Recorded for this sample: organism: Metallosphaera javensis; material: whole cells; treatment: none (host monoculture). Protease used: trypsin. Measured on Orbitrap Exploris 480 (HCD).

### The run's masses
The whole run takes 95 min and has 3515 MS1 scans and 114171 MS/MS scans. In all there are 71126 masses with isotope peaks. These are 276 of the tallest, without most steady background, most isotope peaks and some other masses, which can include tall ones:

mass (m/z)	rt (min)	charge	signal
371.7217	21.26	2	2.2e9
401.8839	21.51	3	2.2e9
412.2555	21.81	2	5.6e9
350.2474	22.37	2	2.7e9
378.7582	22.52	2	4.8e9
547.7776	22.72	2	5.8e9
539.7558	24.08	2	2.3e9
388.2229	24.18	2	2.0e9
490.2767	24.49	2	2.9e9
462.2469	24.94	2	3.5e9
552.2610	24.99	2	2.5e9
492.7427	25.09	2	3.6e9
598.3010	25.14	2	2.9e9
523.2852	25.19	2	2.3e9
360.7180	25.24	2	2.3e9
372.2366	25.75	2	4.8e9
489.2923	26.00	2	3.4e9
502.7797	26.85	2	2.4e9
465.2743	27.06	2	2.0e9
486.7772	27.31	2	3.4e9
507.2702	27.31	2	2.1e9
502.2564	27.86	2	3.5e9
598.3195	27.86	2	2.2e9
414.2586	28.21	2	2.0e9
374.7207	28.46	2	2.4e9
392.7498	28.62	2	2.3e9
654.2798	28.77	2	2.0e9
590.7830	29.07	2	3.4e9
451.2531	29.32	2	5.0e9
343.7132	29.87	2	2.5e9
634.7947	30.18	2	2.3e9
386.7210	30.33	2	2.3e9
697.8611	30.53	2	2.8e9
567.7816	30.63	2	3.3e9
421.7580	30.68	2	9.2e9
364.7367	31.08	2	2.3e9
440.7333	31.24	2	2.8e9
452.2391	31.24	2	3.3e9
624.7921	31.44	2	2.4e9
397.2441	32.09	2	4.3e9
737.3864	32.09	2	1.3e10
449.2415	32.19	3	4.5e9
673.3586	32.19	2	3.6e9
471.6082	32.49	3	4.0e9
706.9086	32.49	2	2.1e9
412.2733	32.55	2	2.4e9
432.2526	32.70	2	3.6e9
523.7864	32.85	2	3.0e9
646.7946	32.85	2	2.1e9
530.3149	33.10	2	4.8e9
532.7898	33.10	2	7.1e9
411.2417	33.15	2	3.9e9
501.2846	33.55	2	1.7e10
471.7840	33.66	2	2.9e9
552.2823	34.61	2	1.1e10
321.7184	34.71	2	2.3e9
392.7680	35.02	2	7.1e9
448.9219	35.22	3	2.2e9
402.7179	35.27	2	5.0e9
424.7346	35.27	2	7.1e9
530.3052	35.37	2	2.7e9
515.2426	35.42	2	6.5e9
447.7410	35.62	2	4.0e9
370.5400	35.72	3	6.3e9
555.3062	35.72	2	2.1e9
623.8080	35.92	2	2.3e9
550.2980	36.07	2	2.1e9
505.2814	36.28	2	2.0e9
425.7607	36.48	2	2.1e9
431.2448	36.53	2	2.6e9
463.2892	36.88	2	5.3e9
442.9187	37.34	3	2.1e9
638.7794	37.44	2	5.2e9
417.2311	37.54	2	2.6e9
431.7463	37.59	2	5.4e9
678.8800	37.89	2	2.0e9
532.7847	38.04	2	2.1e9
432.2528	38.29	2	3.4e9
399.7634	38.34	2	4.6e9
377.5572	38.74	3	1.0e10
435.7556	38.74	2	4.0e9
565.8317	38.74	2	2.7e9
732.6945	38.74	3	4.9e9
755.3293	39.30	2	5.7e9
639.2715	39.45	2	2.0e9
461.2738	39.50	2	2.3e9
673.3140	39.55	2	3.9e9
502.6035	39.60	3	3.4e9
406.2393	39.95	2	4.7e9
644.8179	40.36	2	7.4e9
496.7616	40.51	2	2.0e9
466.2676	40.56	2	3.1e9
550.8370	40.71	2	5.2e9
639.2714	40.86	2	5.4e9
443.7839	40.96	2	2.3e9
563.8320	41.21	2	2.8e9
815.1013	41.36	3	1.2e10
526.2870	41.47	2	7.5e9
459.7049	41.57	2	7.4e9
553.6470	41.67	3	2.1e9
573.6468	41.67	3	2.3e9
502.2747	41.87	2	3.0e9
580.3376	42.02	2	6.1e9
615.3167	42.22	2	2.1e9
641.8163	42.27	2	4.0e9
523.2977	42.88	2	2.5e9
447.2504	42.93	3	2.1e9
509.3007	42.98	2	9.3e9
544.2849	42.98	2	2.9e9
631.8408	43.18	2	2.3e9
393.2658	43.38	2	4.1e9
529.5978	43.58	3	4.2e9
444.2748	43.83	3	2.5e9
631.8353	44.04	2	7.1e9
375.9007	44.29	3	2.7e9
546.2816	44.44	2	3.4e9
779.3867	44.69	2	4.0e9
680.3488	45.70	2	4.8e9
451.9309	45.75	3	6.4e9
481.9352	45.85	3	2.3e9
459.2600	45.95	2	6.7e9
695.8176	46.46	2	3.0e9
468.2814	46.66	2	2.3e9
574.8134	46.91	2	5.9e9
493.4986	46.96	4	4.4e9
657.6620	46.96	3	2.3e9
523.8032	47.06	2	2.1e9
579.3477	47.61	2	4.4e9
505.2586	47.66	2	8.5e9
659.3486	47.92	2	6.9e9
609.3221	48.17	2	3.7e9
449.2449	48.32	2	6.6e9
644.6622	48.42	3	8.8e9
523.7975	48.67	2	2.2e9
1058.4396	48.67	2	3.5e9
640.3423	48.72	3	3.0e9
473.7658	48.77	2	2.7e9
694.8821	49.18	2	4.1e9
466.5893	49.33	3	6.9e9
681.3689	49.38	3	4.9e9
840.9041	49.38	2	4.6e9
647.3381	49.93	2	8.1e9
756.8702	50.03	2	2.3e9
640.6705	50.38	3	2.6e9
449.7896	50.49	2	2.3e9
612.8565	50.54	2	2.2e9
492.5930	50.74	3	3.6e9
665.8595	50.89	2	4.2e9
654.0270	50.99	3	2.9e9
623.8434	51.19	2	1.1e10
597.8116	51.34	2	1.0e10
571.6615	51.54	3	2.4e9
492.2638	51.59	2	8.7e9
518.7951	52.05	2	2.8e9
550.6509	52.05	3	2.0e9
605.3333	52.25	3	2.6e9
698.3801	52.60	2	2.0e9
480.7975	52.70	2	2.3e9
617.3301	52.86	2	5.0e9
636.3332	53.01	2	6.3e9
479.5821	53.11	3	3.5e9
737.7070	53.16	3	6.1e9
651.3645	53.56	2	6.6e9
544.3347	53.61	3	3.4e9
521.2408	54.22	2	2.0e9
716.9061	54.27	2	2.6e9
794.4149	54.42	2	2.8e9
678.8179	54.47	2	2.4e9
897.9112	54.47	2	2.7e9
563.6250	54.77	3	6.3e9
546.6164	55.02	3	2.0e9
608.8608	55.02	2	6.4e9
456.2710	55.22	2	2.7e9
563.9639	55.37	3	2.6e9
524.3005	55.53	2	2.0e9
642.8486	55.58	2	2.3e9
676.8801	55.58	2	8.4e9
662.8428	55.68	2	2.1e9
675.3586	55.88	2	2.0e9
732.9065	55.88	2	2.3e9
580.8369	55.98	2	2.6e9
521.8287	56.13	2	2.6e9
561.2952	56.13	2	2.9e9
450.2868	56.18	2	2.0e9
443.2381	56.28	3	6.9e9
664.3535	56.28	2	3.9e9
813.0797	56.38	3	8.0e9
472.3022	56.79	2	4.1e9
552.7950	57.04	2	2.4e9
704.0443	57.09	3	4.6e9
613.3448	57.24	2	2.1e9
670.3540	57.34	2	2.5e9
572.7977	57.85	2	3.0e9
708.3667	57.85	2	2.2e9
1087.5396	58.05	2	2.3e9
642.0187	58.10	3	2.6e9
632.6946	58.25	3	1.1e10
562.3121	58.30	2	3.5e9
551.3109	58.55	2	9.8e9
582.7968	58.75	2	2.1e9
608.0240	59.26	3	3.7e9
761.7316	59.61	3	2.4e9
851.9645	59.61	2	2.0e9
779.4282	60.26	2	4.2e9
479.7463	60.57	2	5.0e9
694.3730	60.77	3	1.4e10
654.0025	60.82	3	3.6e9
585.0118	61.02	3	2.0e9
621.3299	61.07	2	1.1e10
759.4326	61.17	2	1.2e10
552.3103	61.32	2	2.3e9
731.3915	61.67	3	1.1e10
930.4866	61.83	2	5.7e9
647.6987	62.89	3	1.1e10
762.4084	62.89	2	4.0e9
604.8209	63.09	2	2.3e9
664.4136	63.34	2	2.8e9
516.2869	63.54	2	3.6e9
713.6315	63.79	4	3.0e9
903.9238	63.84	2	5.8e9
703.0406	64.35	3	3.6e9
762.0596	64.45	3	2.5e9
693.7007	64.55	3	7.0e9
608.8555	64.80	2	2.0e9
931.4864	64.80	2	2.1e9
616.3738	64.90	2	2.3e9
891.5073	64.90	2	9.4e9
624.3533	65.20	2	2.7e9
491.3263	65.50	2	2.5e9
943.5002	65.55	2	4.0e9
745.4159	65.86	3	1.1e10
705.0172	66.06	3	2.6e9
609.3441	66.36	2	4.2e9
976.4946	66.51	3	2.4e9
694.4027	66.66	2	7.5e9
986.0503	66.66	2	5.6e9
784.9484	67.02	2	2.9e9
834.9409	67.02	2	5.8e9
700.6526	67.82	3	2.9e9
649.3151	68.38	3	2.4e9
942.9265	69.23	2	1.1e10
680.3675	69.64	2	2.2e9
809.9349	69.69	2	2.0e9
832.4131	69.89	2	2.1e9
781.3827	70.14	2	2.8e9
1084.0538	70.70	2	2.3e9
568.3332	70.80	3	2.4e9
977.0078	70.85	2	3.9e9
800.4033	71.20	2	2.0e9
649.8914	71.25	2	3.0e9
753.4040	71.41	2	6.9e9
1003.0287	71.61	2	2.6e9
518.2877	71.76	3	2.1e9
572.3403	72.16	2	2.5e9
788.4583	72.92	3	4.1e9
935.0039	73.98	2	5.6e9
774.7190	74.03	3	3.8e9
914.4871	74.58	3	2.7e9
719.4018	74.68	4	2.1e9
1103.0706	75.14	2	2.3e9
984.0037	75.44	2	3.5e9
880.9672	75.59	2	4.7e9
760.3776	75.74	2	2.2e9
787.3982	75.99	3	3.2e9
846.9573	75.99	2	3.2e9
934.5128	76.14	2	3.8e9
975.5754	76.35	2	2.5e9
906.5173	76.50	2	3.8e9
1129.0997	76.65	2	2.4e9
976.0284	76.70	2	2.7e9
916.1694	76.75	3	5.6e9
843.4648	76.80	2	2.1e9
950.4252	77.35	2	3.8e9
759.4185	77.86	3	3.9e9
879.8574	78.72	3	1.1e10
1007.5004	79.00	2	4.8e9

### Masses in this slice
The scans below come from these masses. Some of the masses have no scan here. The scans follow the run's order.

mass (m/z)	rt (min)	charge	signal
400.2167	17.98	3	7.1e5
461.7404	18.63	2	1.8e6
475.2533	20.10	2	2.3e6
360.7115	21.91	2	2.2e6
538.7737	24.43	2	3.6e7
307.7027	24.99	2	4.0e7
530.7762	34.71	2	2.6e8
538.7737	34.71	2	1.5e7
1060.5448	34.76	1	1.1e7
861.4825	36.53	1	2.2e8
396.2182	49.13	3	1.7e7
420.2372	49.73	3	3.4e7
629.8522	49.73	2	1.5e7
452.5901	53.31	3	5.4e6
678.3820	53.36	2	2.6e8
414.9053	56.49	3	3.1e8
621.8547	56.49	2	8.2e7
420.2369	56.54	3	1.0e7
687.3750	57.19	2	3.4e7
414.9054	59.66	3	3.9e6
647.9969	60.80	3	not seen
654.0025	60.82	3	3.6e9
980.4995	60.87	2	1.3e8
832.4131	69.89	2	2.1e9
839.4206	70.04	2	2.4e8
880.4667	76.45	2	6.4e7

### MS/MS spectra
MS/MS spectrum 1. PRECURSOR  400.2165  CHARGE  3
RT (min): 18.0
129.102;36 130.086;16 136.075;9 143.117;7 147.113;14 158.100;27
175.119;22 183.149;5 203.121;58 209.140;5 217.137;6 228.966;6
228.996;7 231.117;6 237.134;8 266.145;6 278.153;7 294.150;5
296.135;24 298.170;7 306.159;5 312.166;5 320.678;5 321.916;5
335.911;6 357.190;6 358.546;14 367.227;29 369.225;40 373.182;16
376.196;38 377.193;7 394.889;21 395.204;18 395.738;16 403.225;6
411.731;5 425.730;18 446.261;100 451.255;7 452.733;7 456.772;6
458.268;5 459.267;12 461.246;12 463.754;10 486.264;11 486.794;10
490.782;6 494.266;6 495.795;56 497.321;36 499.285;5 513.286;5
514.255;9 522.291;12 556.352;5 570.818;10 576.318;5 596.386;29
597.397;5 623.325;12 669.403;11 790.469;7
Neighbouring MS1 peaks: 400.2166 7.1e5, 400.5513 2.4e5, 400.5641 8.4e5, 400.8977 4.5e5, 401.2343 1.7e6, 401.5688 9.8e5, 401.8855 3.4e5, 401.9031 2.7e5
Rank 1: TRDIHQVAMK (very high)
Fragment assignments: 147.113 -> y1 +K, 278.153 -> y2 +M, 576.318 -> y5 +QVA, 357.190 -> y6 2+ +H, 373.182 -> b3 +TRD, 486.264 -> b4 +I, 623.325 -> b5 +H, 312.166 -> b5 2+, 376.196 -> b6 2+ +Q, 425.730 -> b7 2+ +V, 461.246 -> b8 2+ +A, 129.102 -> y1-H2O, 130.086 -> y1-NH3, 452.733 -> b8-NH3 2+

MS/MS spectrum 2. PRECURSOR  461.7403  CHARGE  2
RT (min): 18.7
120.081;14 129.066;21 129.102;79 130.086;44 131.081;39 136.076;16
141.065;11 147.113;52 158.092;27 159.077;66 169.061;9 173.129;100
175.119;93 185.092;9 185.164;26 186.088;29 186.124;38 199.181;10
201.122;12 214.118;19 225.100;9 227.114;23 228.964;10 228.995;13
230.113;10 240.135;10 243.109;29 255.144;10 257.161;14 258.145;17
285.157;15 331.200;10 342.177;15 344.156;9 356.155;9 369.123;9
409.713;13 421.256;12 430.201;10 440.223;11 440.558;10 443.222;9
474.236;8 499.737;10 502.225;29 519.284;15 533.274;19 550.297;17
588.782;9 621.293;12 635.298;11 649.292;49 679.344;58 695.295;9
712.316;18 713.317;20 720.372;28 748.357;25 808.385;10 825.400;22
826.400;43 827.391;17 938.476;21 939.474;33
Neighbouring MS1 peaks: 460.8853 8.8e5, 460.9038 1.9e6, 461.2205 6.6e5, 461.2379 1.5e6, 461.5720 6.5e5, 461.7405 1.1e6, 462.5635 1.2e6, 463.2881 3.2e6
Rank 1: SREEFVR (very high)
Fragment assignments: 175.119 -> y1 +R, 421.256 -> y3 +FV, 550.297 -> y4 +E, 679.344 -> y5 +E, 502.225 -> b4, 649.292 -> b5 +F, 748.357 -> b6 +V, 158.092 -> y1-NH3, 257.161 -> y2-NH3, 533.274 -> y4-NH3, 409.713 -> y6-NH3 2+, 227.114 -> b2-NH3, 356.155 -> b3-NH3, 720.372 -> a6, 120.081 -> Imm-F

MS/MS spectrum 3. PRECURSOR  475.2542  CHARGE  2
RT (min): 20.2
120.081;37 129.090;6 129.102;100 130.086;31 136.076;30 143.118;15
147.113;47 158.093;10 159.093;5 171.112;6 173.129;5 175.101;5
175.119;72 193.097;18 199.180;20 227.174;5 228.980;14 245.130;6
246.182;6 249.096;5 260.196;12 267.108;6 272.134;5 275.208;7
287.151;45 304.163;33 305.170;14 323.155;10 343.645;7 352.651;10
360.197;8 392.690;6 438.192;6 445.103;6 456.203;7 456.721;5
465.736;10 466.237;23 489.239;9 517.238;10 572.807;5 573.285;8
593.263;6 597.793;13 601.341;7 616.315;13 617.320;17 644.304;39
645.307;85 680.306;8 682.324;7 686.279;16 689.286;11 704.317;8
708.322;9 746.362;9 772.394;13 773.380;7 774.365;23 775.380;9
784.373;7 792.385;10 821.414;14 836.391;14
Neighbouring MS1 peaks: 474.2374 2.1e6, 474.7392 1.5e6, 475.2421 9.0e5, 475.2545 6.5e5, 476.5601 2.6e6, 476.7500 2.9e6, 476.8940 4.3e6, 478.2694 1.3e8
Rank 1: KLDSEMVK (moderate)
Fragment assignments: 147.113 -> y1 +K, 246.182 -> y2 +V, 708.322 -> y6, 821.414 -> y7 +L, 573.285 -> b5, 287.151 -> b5 2+, 704.317 -> b6 +M, 129.102 -> y1-H2O, 130.086 -> y1-NH3, 360.197 -> y3-NH3, 489.239 -> y4-NH3

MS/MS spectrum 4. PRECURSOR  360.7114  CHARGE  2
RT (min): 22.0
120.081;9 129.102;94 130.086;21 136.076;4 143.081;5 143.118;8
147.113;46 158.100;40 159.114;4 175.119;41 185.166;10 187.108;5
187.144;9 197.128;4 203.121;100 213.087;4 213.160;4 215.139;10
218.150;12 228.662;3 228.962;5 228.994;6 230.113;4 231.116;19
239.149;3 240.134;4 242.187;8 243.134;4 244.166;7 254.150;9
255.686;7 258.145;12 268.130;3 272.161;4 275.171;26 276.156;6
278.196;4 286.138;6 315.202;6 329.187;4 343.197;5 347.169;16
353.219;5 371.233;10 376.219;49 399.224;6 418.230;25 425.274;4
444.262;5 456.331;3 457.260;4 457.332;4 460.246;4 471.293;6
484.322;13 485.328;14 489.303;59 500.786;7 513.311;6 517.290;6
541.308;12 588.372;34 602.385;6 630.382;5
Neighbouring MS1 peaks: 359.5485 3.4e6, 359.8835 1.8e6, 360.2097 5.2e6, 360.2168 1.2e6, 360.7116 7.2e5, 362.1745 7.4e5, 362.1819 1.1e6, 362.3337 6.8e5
Rank 1: no confident match

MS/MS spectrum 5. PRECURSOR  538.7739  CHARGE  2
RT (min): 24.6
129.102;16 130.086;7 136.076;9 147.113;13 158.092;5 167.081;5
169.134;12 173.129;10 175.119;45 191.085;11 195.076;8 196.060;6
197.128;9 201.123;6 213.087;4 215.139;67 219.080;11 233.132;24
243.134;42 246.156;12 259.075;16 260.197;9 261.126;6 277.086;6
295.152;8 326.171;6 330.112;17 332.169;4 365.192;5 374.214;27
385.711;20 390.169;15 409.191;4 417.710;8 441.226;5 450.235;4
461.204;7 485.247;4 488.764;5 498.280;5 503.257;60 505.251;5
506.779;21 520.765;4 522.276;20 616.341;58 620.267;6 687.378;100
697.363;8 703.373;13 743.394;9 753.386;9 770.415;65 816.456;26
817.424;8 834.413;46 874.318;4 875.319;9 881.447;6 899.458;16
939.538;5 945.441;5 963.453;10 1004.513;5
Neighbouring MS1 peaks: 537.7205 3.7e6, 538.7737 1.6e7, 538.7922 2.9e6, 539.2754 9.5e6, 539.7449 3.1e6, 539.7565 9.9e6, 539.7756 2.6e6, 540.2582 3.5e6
Rank 1: LEM[Oxidation]ALEQAR (very high)
Fragment assignments: 175.119 -> y1 +R, 246.156 -> y2 +A, 374.214 -> y3 +Q, 503.257 -> y4 +E, 616.341 -> y5 +L, 687.378 -> y6 +A, 834.413 -> y7 +M[Oxidation], 417.710 -> y7 2+, 963.453 -> y8 +E, 243.134 -> b2 +LE, 390.169 -> b3 +M[Oxidation], 461.204 -> b4 +A, 158.092 -> y1-NH3, 485.247 -> y4-H2O, 770.415 -> y7-CH4SO, 385.711 -> y7-CH4SO 2+, 899.458 -> y8-CH4SO, 945.441 -> y8-H2O, 326.171 -> b3-CH4SO, 215.139 -> a2, 191.085 -> internal-M[Oxidation]A-CO, 219.080 -> internal-M[Oxidation]A, 259.075 -> internal-EM[Oxidation]-H2O, 277.086 -> internal-EM[Oxidation]

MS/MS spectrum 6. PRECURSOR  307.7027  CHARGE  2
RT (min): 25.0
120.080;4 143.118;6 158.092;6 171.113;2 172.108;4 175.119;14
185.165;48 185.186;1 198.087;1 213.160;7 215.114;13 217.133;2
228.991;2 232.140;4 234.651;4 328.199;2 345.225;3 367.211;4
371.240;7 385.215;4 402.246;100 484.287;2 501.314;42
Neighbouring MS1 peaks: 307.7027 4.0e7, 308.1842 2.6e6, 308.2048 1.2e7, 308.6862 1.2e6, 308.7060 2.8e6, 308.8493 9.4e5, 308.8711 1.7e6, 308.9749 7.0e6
Rank 1: no peptide assigned

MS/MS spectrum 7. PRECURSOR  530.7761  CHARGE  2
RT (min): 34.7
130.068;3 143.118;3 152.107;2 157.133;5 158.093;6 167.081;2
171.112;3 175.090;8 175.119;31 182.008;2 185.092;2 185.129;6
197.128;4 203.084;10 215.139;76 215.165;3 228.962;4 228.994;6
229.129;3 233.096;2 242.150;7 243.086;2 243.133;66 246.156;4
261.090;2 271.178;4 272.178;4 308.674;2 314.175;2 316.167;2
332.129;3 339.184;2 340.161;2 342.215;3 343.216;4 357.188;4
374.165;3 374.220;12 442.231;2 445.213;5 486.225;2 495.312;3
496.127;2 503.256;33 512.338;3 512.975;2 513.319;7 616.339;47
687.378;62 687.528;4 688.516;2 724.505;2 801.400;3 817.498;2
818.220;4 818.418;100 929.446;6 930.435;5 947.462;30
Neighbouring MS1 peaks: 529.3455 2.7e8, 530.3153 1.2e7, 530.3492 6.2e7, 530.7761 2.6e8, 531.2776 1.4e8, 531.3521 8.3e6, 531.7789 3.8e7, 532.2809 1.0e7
Against scan 5, this peptide measures about 16.00 Da lighter. The peaks in common include scan 5's b2, y1, y2, y4, y5 and y6. Moved by the same mass: scan 5's b4 to 445.213, y7 to 818.418, y8 to 947.462.
Rank 1: LEMALEQAR (very high)
Fragment assignments: 175.119 -> y1 +R, 246.156 -> y2 +A, 503.256 -> y4 +EQ, 616.339 -> y5 +L, 308.674 -> y5 2+, 687.378 -> y6 +A, 818.418 -> y7 +M, 947.462 -> y8 +E, 243.133 -> b2 +LE, 445.213 -> b4 +MA, 158.093 -> y1-NH3, 229.129 -> y2-NH3, 357.188 -> y3-NH3, 486.225 -> y4-NH3, 801.400 -> y7-NH3, 929.446 -> y8-H2O, 930.435 -> y8-NH3, 215.139 -> a2, 157.133 -> internal-AL-CO, 175.090 -> internal-MA-CO, 185.129 -> internal-AL, 203.084 -> internal-MA, 233.096 -> internal-EM-CO, 261.090 -> internal-EM, 316.167 -> internal-MAL, 332.129 -> internal-EMA, 442.231 -> internal-ALEQ

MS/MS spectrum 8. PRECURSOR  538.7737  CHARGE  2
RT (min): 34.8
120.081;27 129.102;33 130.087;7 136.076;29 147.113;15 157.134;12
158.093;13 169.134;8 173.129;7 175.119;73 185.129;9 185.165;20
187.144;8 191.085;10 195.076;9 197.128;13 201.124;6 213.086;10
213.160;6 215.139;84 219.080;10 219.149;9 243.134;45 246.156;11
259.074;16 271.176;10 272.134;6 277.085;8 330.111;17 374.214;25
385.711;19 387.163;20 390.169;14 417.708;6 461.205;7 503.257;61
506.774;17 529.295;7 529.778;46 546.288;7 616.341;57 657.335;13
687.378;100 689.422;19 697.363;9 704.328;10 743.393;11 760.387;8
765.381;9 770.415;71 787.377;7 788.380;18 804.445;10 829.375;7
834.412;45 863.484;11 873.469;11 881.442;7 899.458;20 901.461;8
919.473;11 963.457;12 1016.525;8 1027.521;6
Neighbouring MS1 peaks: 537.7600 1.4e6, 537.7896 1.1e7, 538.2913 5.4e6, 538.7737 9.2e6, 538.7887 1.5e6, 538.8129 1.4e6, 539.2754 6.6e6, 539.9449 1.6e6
Same precursor as scan 5, but 10 min later. Shared peaks include that scan's y2, y3, y4, y5, y6, y7, y7 2+ and y8.
Rank 1: LEM[Oxidation]ALEQAR (very high)
Fragment assignments: 175.119 -> y1 +R, 246.156 -> y2 +A, 374.214 -> y3 +Q, 503.257 -> y4 +E, 616.341 -> y5 +L, 687.378 -> y6 +A, 834.412 -> y7 +M[Oxidation], 417.708 -> y7 2+, 963.457 -> y8 +E, 243.134 -> b2 +LE, 390.169 -> b3 +M[Oxidation], 461.205 -> b4 +A, 158.093 -> y1-NH3, 770.415 -> y7-CH4SO, 385.711 -> y7-CH4SO 2+, 899.458 -> y8-CH4SO, 215.139 -> a2, 506.774 -> precursor-CH4SO 2+, 157.134 -> internal-AL-CO, 185.129 -> internal-AL, 191.085 -> internal-M[Oxidation]A-CO, 219.080 -> internal-M[Oxidation]A, 259.074 -> internal-EM[Oxidation]-H2O, 277.085 -> internal-EM[Oxidation]

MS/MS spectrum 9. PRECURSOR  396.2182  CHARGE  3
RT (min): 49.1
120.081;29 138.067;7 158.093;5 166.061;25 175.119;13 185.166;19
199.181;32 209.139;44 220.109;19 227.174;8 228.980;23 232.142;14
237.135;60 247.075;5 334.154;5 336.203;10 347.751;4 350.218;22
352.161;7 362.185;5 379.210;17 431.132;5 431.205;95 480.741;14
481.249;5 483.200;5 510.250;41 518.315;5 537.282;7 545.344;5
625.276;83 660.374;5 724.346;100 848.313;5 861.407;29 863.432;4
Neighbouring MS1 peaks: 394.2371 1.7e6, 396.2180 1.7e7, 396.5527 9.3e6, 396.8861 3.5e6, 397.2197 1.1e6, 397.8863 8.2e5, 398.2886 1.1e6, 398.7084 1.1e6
Rank 1: LLVHVDMFGR (very high)
Fragment assignments: 175.119 -> y1 +R, 232.142 -> y2 +G, 379.210 -> y3 +F, 510.250 -> y4 +M, 625.276 -> y5 +D, 724.346 -> y6 +V, 861.407 -> y7 +H, 431.205 -> y7 2+, 480.741 -> y8 2+ +V, 537.282 -> y9 2+ +L, 227.174 -> b2 +LL, 158.093 -> y1-NH3, 362.185 -> y3-NH3, 199.181 -> a2, 209.139 -> internal-VH-CO, 237.135 -> internal-VH, 247.075 -> internal-DM, 336.203 -> internal-VHV, 350.218 -> internal-LVH, 352.161 -> internal-HVD, 483.200 -> internal-HVDM, 120.081 -> Imm-F

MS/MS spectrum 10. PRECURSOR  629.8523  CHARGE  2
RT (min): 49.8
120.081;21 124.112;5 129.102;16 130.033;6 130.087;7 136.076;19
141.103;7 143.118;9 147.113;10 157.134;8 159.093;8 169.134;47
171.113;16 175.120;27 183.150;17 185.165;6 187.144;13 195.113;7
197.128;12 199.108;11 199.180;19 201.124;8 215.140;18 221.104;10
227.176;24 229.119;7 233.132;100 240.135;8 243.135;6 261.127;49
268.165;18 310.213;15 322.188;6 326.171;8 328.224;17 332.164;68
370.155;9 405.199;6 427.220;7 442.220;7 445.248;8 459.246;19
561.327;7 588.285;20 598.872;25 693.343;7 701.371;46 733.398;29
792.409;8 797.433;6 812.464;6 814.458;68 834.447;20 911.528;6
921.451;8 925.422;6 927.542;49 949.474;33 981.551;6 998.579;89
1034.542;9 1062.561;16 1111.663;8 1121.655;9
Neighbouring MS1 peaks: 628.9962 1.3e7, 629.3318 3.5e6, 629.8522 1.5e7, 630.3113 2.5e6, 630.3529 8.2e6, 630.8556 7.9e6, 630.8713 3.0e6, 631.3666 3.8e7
Rank 1: M[Oxidation]IAILLEHFR (very high)
Fragment assignments: 175.120 -> y1 +R, 322.188 -> y2 +F, 459.246 -> y3 +H, 588.285 -> y4 +E, 701.371 -> y5 +L, 814.458 -> y6 +L, 927.542 -> y7 +I, 998.579 -> y8 +A, 1111.663 -> y9 +I, 261.127 -> b2 +M[Oxidation]I, 332.164 -> b3 +A, 445.248 -> b4 +I, 442.220 -> y3-NH3, 797.433 -> y6-NH3, 981.551 -> y8-NH3, 197.128 -> b2-CH4SO, 268.165 -> b3-CH4SO, 233.132 -> a2, 199.180 -> internal-IL-CO, 215.140 -> internal-LE-CO, 227.176 -> internal-IL, 243.135 -> internal-LE, 120.081 -> Imm-F

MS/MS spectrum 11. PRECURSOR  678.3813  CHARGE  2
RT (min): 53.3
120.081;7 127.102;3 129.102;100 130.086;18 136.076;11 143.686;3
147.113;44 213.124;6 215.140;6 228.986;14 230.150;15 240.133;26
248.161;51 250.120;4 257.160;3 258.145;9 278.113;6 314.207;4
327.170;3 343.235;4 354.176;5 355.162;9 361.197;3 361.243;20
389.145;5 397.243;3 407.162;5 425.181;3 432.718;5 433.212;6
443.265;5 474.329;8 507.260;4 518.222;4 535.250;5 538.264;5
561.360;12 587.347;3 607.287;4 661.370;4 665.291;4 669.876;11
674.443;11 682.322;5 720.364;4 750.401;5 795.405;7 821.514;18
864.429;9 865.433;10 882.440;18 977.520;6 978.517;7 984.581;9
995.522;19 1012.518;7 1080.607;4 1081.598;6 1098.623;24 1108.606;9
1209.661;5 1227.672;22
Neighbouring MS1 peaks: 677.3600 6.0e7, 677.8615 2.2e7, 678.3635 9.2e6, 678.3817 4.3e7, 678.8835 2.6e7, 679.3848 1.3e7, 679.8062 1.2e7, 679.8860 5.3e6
Rank 1: KENYFLSILTK (very high)
Fragment assignments: 147.113 -> y1 +K, 248.161 -> y2 +T, 361.243 -> y3 +L, 474.329 -> y4 +I, 561.360 -> y5 +S, 674.443 -> y6 +L, 821.514 -> y7 +F, 984.581 -> y8 +Y, 1098.623 -> y9 +N, 1227.672 -> y10 +E, 258.145 -> b2 +KE, 535.250 -> b4 +NY, 682.322 -> b5 +F, 795.405 -> b6 +L, 882.440 -> b7 +S, 995.522 -> b8 +I, 1108.606 -> b9 +L, 1209.661 -> b10 +T, 129.102 -> y1-H2O, 130.086 -> y1-NH3, 343.235 -> y3-H2O, 1080.607 -> y9-H2O, 1081.598 -> y9-NH3, 240.133 -> b2-H2O, 354.176 -> b3-H2O, 355.162 -> b3-NH3, 518.222 -> b4-NH3, 665.291 -> b5-NH3, 864.429 -> b7-H2O, 432.718 -> b7-H2O 2+, 433.212 -> b7-NH3 2+, 977.520 -> b8-H2O, 230.150 -> a2, 507.260 -> a4, 669.876 -> precursor-NH3 2+, 215.140 -> internal-LT, 250.120 -> internal-NY-CO, 278.113 -> internal-NY, 314.207 -> internal-LSI, 425.181 -> internal-NYF, 538.264 -> internal-NYFL, 120.081 -> Imm-F, 136.076 -> Imm-Y, 978.517 -> b8-H2O M+1

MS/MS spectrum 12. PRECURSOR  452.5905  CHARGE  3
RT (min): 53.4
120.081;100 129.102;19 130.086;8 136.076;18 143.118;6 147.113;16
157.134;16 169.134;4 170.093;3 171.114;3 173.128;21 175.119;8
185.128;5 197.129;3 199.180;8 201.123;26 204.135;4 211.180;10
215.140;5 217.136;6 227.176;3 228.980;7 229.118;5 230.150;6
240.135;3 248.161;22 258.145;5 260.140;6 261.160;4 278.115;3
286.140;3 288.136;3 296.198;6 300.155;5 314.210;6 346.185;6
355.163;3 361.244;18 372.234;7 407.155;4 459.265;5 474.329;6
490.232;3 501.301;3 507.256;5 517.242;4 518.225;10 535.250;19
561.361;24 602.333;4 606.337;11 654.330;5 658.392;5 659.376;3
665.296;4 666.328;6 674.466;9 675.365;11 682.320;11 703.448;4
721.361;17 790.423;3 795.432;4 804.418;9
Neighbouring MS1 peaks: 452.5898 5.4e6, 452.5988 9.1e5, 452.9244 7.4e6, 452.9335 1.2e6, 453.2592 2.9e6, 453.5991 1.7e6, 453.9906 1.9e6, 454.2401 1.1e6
Same neutral mass as scan 11, in a different charge state and at about the same time. Recurring here: that scan's b2, b4, b5, y1, y2, y3, y4 and y5.
Rank 1: KENYFLSILTK (very high)
Fragment assignments: 147.113 -> y1 +K, 248.161 -> y2 +T, 361.244 -> y3 +L, 474.329 -> y4 +I, 561.361 -> y5 +S, 258.145 -> b2 +KE, 535.250 -> b4 +NY, 682.320 -> b5 +F, 129.102 -> y1-H2O, 130.086 -> y1-NH3, 240.135 -> b2-H2O, 355.163 -> b3-NH3, 517.242 -> b4-H2O, 518.225 -> b4-NH3, 665.296 -> b5-NH3, 230.150 -> a2, 507.256 -> a4, 654.330 -> a5, 173.128 -> internal-LS-CO, 197.129 -> internal-LT-H2O, 199.180 -> internal-IL-CO, 201.123 -> internal-LS, 215.140 -> internal-LT, 227.176 -> internal-IL, 261.160 -> internal-FL, 278.115 -> internal-NY, 296.198 -> internal-LSI-H2O, 314.210 -> internal-LSI, 407.155 -> internal-ENY, 120.081 -> Imm-F, 136.076 -> Imm-Y

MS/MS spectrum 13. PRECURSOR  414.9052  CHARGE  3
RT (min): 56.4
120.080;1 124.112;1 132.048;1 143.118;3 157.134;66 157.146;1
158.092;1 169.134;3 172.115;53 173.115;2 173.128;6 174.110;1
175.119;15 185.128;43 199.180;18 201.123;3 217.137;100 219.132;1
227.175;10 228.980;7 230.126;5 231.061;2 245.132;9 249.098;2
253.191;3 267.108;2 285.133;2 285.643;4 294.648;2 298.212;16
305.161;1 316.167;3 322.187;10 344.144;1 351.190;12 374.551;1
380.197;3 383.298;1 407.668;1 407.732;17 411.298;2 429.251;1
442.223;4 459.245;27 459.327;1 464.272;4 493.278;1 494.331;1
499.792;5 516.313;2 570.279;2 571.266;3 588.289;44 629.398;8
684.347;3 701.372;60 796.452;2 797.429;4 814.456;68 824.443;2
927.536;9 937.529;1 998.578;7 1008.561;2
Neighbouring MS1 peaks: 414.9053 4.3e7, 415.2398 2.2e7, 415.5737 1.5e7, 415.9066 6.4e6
Compared with scan 10, the neutral mass is about 16.00 Da lighter. The peaks in common include scan 10's y1, y2, y3, y4, y5, y6, y7 and y8. Moved by the same mass: scan 10's b2 to 245.132, b3 to 316.167, b4 to 429.251.
Rank 1: MIAILLEHFR (very high)
Fragment assignments: 175.119 -> y1 +R, 322.187 -> y2 +F, 459.245 -> y3 +H, 230.126 -> y3 2+, 588.289 -> y4 +E, 294.648 -> y4 2+, 701.372 -> y5 +L, 351.190 -> y5 2+, 814.456 -> y6 +L, 407.732 -> y6 2+, 927.536 -> y7 +I, 464.272 -> y7 2+, 998.578 -> y8 +A, 499.792 -> y8 2+, 245.132 -> b2 +MI, 316.167 -> b3 +A, 429.251 -> b4 +I, 158.092 -> y1-NH3, 305.161 -> y2-NH3, 442.223 -> y3-NH3, 570.279 -> y4-H2O, 571.266 -> y4-NH3, 285.643 -> y4-H2O 2+, 684.347 -> y5-NH3, 796.452 -> y6-H2O, 797.429 -> y6-NH3, 217.137 -> a2, 157.134 -> internal-IA-CO, 185.128 -> internal-IA, 199.180 -> internal-IL-CO, 227.175 -> internal-IL, 249.098 -> internal-EH-H2O, 267.108 -> internal-EH, 285.133 -> internal-HF, 298.212 -> internal-IAI, 411.298 -> internal-IAIL, 493.278 -> internal-LLEH, 120.080 -> Imm-F

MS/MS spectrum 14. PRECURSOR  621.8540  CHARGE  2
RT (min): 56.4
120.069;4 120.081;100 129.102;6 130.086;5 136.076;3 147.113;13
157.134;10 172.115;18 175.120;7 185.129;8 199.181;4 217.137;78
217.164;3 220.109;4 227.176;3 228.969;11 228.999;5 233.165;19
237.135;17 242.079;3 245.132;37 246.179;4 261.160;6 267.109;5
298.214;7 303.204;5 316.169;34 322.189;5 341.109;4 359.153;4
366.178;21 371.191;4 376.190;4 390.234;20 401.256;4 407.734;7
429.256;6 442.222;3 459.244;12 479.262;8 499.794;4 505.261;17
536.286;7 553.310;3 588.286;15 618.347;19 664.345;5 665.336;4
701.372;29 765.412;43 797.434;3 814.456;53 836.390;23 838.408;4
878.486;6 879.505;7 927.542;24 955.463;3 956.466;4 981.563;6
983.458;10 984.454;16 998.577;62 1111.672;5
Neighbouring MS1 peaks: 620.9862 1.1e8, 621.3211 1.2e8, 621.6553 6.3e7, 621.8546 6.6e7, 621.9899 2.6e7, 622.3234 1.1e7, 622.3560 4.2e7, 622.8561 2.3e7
Same neutral mass as scan 13, at another charge and at about the same time. Recurring here: that scan's y3, y4, y5, y6, y6 2+, y7, y8 and y8 2+.
Rank 1: MIAILLEHFR (very high)
Fragment assignments: 175.120 -> y1 +R, 322.189 -> y2 +F, 459.244 -> y3 +H, 588.286 -> y4 +E, 701.372 -> y5 +L, 814.456 -> y6 +L, 407.734 -> y6 2+, 927.542 -> y7 +I, 998.577 -> y8 +A, 499.794 -> y8 2+, 1111.672 -> y9 +I, 245.132 -> b2 +MI, 316.169 -> b3 +A, 429.256 -> b4 +I, 442.222 -> y3-NH3, 797.434 -> y6-NH3, 981.563 -> y8-NH3, 217.137 -> a2, 401.256 -> a4, 157.134 -> internal-IA-CO, 185.129 -> internal-IA, 199.181 -> internal-IL-CO, 227.176 -> internal-IL, 267.109 -> internal-EH, 298.214 -> internal-IAI, 120.081 -> Imm-F

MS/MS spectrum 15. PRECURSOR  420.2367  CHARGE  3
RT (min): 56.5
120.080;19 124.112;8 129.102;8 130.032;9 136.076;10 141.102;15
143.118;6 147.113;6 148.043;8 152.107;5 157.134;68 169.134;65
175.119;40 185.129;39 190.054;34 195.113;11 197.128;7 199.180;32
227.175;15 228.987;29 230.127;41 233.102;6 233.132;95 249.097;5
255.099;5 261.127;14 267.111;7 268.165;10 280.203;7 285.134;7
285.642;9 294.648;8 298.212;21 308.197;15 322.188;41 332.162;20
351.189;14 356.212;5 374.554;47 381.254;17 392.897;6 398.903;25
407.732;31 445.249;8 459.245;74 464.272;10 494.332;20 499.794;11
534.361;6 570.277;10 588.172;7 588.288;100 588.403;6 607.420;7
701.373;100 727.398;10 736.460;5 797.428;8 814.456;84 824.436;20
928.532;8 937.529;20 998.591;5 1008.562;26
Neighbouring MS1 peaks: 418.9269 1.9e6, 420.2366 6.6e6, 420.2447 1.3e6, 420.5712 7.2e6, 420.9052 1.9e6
Same neutral mass as scan 10, in a different charge state, but 7 min later. Recurring here: scan 10's b3, b4, y1, y2, y3, y4, y5 and y6.
Rank 1: M[Oxidation]IAILLEHFR (very high)
Fragment assignments: 175.119 -> y1 +R, 322.188 -> y2 +F, 459.245 -> y3 +H, 230.127 -> y3 2+, 588.288 -> y4 +E, 294.648 -> y4 2+, 701.373 -> y5 +L, 351.189 -> y5 2+, 814.456 -> y6 +L, 407.732 -> y6 2+, 464.272 -> y7 2+ +I, 499.794 -> y8 2+ +A, 261.127 -> b2 +M[Oxidation]I, 332.162 -> b3 +A, 445.249 -> b4 +I, 937.529 -> b8, 570.277 -> y4-H2O, 285.642 -> y4-H2O 2+, 797.428 -> y6-NH3, 197.128 -> b2-CH4SO, 268.165 -> b3-CH4SO, 494.332 -> b5-CH4SO, 607.420 -> b6-CH4SO, 736.460 -> b7-CH4SO, 233.132 -> a2, 398.903 -> precursor-CH4SO 3+, 157.134 -> internal-IA-CO, 185.129 -> internal-IA, 199.180 -> internal-IL-CO, 227.175 -> internal-IL, 249.097 -> internal-EH-H2O, 267.111 -> internal-EH, 285.134 -> internal-HF, 298.212 -> internal-IAI, 120.080 -> Imm-F

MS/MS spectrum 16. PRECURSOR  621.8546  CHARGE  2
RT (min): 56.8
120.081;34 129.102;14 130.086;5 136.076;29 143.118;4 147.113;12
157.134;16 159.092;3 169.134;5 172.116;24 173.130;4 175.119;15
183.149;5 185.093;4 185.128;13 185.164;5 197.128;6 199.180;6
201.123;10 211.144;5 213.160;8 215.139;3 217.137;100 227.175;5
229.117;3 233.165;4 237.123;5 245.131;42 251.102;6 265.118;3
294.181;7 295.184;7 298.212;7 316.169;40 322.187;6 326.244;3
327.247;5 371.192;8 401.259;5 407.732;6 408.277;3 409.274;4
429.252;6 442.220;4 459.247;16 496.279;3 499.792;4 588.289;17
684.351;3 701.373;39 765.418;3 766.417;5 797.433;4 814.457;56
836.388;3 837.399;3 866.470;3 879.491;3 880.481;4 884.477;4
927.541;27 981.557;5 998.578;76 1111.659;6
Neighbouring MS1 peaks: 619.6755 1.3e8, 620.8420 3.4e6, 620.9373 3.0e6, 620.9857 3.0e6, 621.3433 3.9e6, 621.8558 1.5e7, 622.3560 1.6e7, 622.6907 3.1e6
The same neutral mass as scan 13, in a different charge state and at about the same time. The peaks in common include that scan's y3, y4, y5, y6, y6 2+, y7, y8 and y8 2+.
Rank 1: MIAILLEHFR (very high)
Fragment assignments: 175.119 -> y1 +R, 322.187 -> y2 +F, 459.247 -> y3 +H, 588.289 -> y4 +E, 701.373 -> y5 +L, 814.457 -> y6 +L, 407.732 -> y6 2+, 927.541 -> y7 +I, 998.578 -> y8 +A, 499.792 -> y8 2+, 1111.659 -> y9 +I, 245.131 -> b2 +MI, 316.169 -> b3 +A, 429.252 -> b4 +I, 442.220 -> y3-NH3, 684.351 -> y5-NH3, 797.433 -> y6-NH3, 981.557 -> y8-NH3, 217.137 -> a2, 401.259 -> a4, 157.134 -> internal-IA-CO, 185.128 -> internal-IA, 199.180 -> internal-IL-CO, 227.175 -> internal-IL, 298.212 -> internal-IAI, 120.081 -> Imm-F

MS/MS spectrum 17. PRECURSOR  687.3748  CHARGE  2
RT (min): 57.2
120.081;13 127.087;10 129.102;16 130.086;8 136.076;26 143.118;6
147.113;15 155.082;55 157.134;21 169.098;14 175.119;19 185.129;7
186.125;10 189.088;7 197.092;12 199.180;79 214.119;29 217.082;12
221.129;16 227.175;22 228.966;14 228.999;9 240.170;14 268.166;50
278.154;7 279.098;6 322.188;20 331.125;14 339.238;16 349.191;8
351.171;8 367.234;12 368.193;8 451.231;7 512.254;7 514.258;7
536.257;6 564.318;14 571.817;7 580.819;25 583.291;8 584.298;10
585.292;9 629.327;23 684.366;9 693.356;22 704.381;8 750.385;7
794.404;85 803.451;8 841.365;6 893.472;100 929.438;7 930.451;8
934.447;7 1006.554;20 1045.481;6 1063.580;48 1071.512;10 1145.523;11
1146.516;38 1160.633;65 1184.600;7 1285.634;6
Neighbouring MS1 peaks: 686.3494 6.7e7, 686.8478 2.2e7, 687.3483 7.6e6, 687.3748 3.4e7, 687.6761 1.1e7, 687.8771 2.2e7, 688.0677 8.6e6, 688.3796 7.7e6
Rank 1: unidentified

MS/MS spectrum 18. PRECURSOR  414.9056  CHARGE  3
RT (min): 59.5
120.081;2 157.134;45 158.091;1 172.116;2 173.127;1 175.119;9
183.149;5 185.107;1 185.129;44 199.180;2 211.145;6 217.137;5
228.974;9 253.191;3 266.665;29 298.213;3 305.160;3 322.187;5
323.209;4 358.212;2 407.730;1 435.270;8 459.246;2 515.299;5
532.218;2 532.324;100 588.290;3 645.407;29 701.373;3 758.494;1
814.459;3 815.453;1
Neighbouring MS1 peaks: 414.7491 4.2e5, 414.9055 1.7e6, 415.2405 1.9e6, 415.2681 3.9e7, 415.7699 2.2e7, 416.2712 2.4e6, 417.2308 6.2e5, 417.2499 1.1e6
Same neutral mass as scan 16, at another charge, but 3 min later. Shared peaks include scan 16's y1, y2, y3, y4, y5, y6 and y6 2+.
Rank 1: MIAILLEHFR (high)
Fragment assignments: 175.119 -> y1 +R, 322.187 -> y2 +F, 459.246 -> y3 +H, 588.290 -> y4 +E, 701.373 -> y5 +L, 814.459 -> y6 +L, 407.730 -> y6 2+, 158.091 -> y1-NH3, 305.160 -> y2-NH3, 217.137 -> a2, 120.081 -> Imm-F
Probable co-eluting peptide: ALLPLFR, charge 2, m/z 415.27; its peaks: 185.129 -> b2, 298.213 -> b3, 435.270 -> y3, 532.324 -> y4, 645.407 -> y5, 758.494 -> y6

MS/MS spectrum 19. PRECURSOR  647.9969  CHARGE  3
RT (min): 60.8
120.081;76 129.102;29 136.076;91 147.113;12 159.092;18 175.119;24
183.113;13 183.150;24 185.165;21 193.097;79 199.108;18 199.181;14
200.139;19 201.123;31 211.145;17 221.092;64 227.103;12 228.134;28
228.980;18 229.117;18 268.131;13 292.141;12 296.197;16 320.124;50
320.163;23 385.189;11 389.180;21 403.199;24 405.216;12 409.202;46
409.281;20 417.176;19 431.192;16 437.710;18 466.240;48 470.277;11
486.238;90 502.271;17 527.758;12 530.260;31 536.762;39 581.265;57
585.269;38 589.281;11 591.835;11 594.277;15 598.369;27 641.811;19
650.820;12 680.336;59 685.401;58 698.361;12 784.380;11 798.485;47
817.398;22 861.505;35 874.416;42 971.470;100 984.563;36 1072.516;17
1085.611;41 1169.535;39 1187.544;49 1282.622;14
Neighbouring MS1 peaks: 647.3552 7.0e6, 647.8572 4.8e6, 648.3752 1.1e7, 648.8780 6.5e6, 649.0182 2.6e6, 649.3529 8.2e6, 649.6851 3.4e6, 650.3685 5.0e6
Rank 1: none found

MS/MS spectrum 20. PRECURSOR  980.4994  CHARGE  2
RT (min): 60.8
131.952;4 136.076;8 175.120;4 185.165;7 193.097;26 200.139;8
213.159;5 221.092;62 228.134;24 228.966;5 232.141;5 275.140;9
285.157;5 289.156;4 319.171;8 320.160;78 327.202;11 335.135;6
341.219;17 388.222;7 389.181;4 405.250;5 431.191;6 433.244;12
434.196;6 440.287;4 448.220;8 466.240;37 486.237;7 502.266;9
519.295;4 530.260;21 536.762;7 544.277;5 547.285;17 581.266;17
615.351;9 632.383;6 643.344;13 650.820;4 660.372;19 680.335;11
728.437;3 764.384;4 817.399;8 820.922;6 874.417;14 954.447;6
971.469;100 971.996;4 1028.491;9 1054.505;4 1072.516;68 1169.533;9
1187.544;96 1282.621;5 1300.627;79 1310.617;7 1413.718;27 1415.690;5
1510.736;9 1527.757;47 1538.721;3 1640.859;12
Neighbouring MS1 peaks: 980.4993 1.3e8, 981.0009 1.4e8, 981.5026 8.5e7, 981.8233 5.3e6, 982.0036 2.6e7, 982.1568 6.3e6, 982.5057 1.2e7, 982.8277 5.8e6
Rank 1: GYVINLIDTPGHVDFSGR (very high)
Fragment assignments: 175.120 -> y1 +R, 232.141 -> y2 +G, 319.171 -> y3 +S, 466.240 -> y4 +F, 581.266 -> y5 +D, 680.335 -> y6 +V, 817.399 -> y7 +H, 874.417 -> y8 +G, 971.469 -> y9 +P, 486.237 -> y9 2+, 1072.516 -> y10 +T, 536.762 -> y10 2+, 1187.544 -> y11 +D, 1300.627 -> y12 +I, 650.820 -> y12 2+, 1413.718 -> y13 +L, 1527.757 -> y14 +N, 764.384 -> y14 2+, 820.922 -> y15 2+ +I, 221.092 -> b2 +GY, 320.160 -> b3 +V, 433.244 -> b4 +I, 547.285 -> b5 +N, 660.372 -> b6 +L, 954.447 -> y9-NH3, 1054.505 -> y10-H2O, 1169.533 -> y11-H2O, 1282.621 -> y12-H2O, 1510.736 -> y14-NH3, 530.260 -> b5-NH3, 643.344 -> b6-NH3, 193.097 -> a2, 405.250 -> a4, 519.295 -> a5, 185.165 -> internal-VI-CO, 200.139 -> internal-IN-CO, 213.159 -> internal-VI, 228.134 -> internal-IN, 327.202 -> internal-VIN, 341.219 -> internal-INL, 440.287 -> internal-VINL, 136.076 -> Imm-Y

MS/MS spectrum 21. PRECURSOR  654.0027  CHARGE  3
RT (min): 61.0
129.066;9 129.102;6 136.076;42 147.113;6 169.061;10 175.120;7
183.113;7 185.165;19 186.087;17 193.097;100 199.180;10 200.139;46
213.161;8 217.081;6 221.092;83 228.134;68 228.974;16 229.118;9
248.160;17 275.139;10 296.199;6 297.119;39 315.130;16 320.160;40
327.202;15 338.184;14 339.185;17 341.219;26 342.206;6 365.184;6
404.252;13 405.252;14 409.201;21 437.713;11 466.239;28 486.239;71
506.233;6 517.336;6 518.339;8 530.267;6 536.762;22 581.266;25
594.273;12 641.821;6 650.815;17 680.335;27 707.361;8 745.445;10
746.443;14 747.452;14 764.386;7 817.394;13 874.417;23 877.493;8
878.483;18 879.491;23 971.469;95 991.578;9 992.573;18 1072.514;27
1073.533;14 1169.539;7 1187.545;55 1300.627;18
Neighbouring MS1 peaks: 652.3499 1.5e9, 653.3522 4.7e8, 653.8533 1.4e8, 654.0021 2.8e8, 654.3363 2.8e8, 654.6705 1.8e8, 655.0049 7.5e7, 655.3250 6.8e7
The same neutral mass as scan 20, in a different charge state and at about the same time. Recurring here: scan 20's y9, y9 2+, y10, y10 2+, y11, y12, y12 2+ and y14 2+.
Rank 1: GYVINLIDTPGHVDFSGR (very high)
Fragment assignments: 175.120 -> y1 +R, 466.239 -> y4 +FSG, 581.266 -> y5 +D, 680.335 -> y6 +V, 817.394 -> y7 +H, 409.201 -> y7 2+, 874.417 -> y8 +G, 437.713 -> y8 2+, 971.469 -> y9 +P, 486.239 -> y9 2+, 1072.514 -> y10 +T, 536.762 -> y10 2+, 1187.545 -> y11 +D, 594.273 -> y11 2+, 1300.627 -> y12 +I, 650.815 -> y12 2+, 707.361 -> y13 2+ +L, 764.386 -> y14 2+ +N, 221.092 -> b2 +GY, 320.160 -> b3 +V, 1169.539 -> y11-H2O, 530.267 -> b5-NH3, 193.097 -> a2, 185.165 -> internal-VI-CO, 200.139 -> internal-IN-CO, 213.161 -> internal-VI, 217.081 -> internal-DT, 228.134 -> internal-IN, 229.118 -> internal-ID, 327.202 -> internal-VIN, 341.219 -> internal-INL, 506.233 -> internal-PGHVD, 136.076 -> Imm-Y

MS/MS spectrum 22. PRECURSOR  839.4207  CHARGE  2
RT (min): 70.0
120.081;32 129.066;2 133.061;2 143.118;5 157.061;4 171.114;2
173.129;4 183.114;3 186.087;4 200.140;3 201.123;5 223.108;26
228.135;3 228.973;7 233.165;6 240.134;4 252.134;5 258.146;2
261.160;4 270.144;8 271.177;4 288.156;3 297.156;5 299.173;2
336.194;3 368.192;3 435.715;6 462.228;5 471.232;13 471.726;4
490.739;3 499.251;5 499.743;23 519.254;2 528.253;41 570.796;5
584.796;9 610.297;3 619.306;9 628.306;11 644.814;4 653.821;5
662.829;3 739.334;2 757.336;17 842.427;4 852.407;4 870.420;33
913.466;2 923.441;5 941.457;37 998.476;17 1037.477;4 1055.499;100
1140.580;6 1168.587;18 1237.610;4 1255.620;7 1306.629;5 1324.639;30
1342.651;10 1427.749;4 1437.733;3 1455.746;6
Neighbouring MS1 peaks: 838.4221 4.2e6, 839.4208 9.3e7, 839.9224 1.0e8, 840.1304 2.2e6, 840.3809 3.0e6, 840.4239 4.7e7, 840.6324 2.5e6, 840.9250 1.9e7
Rank 1: K[Methyl]GPSDEEIAGGLSSLFG (high)
Fragment assignments: 223.108 -> y2 +FG, 336.194 -> y3 +L, 200.140 -> b2 +K[Methyl]G, 499.251 -> b5 +PSD, 757.336 -> b7 +EE, 870.420 -> b8 +I, 435.715 -> b8 2+, 941.457 -> b9 +A, 471.232 -> b9 2+, 998.476 -> b10 +G, 499.743 -> b10 2+, 1055.499 -> b11 +G, 528.253 -> b11 2+, 1168.587 -> b12 +L, 584.796 -> b12 2+, 1255.620 -> b13 +S, 1342.651 -> b14 +S, 1455.746 -> b15 +L, 183.114 -> b2-NH3, 739.334 -> b7-H2O, 852.407 -> b8-H2O, 923.441 -> b9-H2O, 462.228 -> b9-H2O 2+, 490.739 -> b10-H2O 2+, 519.254 -> b11-H2O 2+, 1237.610 -> b13-H2O, 619.306 -> b13-H2O 2+, 1324.639 -> b14-H2O, 662.829 -> b14-H2O 2+, 1437.733 -> b15-H2O, 842.427 -> a8, 913.466 -> a9, 129.066 -> internal-AG, 143.118 -> internal-GL-CO, 171.114 -> internal-GL, 173.129 -> internal-LS-CO, 186.087 -> internal-AGG, 201.123 -> internal-LS, 228.135 -> internal-GGL, 233.165 -> internal-LF-CO, 240.134 -> internal-GLS-H2O, 258.146 -> internal-GLS, 261.160 -> internal-LF, 270.144 -> internal-LSS-H2O, 288.156 -> internal-LSS, 299.173 -> internal-IAGG, 120.081 -> Imm-F

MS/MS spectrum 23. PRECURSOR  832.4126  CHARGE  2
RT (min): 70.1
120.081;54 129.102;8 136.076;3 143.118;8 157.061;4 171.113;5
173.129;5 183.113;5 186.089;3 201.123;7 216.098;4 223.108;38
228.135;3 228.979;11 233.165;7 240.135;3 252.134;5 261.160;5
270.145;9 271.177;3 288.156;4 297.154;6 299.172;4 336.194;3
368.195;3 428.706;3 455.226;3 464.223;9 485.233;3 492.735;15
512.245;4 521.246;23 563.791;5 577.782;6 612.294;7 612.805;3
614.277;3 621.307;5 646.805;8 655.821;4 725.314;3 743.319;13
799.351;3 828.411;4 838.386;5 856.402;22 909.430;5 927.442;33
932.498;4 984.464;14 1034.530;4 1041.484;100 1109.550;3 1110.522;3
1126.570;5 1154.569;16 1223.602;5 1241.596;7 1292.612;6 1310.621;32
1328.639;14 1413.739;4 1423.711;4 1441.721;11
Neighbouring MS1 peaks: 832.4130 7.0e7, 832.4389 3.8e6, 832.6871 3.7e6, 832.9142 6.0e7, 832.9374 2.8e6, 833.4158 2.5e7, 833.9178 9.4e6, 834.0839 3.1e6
Against scan 22, the neutral mass is about 14.02 Da lighter. Shared peaks include that scan's y2 and y3. Shifted by that mass, divided by the ion's charge: that scan's b5 to 485.233, b7 to 743.319, b8 to 856.402, b8 2+ to 428.706, b9 to 927.442.
Rank 1: KGPSDEEIAGGLSSLFG (very high)
Fragment assignments: 223.108 -> y2 +FG, 336.194 -> y3 +L, 485.233 -> b5, 614.277 -> b6 +E, 743.319 -> b7 +E, 856.402 -> b8 +I, 428.706 -> b8 2+, 927.442 -> b9 +A, 464.223 -> b9 2+, 984.464 -> b10 +G, 492.735 -> b10 2+, 1041.484 -> b11 +G, 521.246 -> b11 2+, 1154.569 -> b12 +L, 577.782 -> b12 2+, 1241.596 -> b13 +S, 621.307 -> b13 2+, 1328.639 -> b14 +S, 1441.721 -> b15 +L, 725.314 -> b7-H2O, 838.386 -> b8-H2O, 909.430 -> b9-H2O, 455.226 -> b9-H2O 2+, 512.245 -> b11-H2O 2+, 1223.602 -> b13-H2O, 612.294 -> b13-H2O 2+, 1310.621 -> b14-H2O, 655.821 -> b14-H2O 2+, 1423.711 -> b15-H2O, 828.411 -> a8, 1126.570 -> a12, 143.118 -> internal-GL-CO, 171.113 -> internal-GL, 173.129 -> internal-LS-CO, 183.113 -> internal-LS-H2O, 186.089 -> internal-AGG, 201.123 -> internal-LS, 228.135 -> internal-GGL, 233.165 -> internal-LF-CO, 261.160 -> internal-LF, 270.145 -> internal-LSS-H2O, 288.156 -> internal-LSS, 299.172 -> internal-IAGG, 120.081 -> Imm-F

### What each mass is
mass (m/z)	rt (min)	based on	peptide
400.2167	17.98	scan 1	TRDIHQVAMK
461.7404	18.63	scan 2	SREEFVR
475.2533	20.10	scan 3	KLDSEMVK (uncertain)
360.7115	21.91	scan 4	not assigned
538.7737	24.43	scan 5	LEM[Oxidation]ALEQAR
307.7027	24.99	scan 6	not assigned
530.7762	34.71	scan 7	LEMALEQAR
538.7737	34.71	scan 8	LEM[Oxidation]ALEQAR
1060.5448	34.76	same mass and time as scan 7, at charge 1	LEMALEQAR
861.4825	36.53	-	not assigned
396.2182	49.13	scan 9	LLVHVDMFGR
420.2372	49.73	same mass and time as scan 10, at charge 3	M[Oxidation]IAILLEHFR
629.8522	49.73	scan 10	M[Oxidation]IAILLEHFR
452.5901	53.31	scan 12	KENYFLSILTK
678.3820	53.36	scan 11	KENYFLSILTK
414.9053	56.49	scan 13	MIAILLEHFR
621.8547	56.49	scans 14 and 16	MIAILLEHFR
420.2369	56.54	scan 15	M[Oxidation]IAILLEHFR
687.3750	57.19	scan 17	not assigned
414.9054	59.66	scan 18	MIAILLEHFR
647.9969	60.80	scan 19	not assigned
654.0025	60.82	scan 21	GYVINLIDTPGHVDFSGR
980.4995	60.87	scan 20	GYVINLIDTPGHVDFSGR
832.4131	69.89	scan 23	KGPSDEEIAGGLSSLFG
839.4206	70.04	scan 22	K[Methyl]GPSDEEIAGGLSSLFG
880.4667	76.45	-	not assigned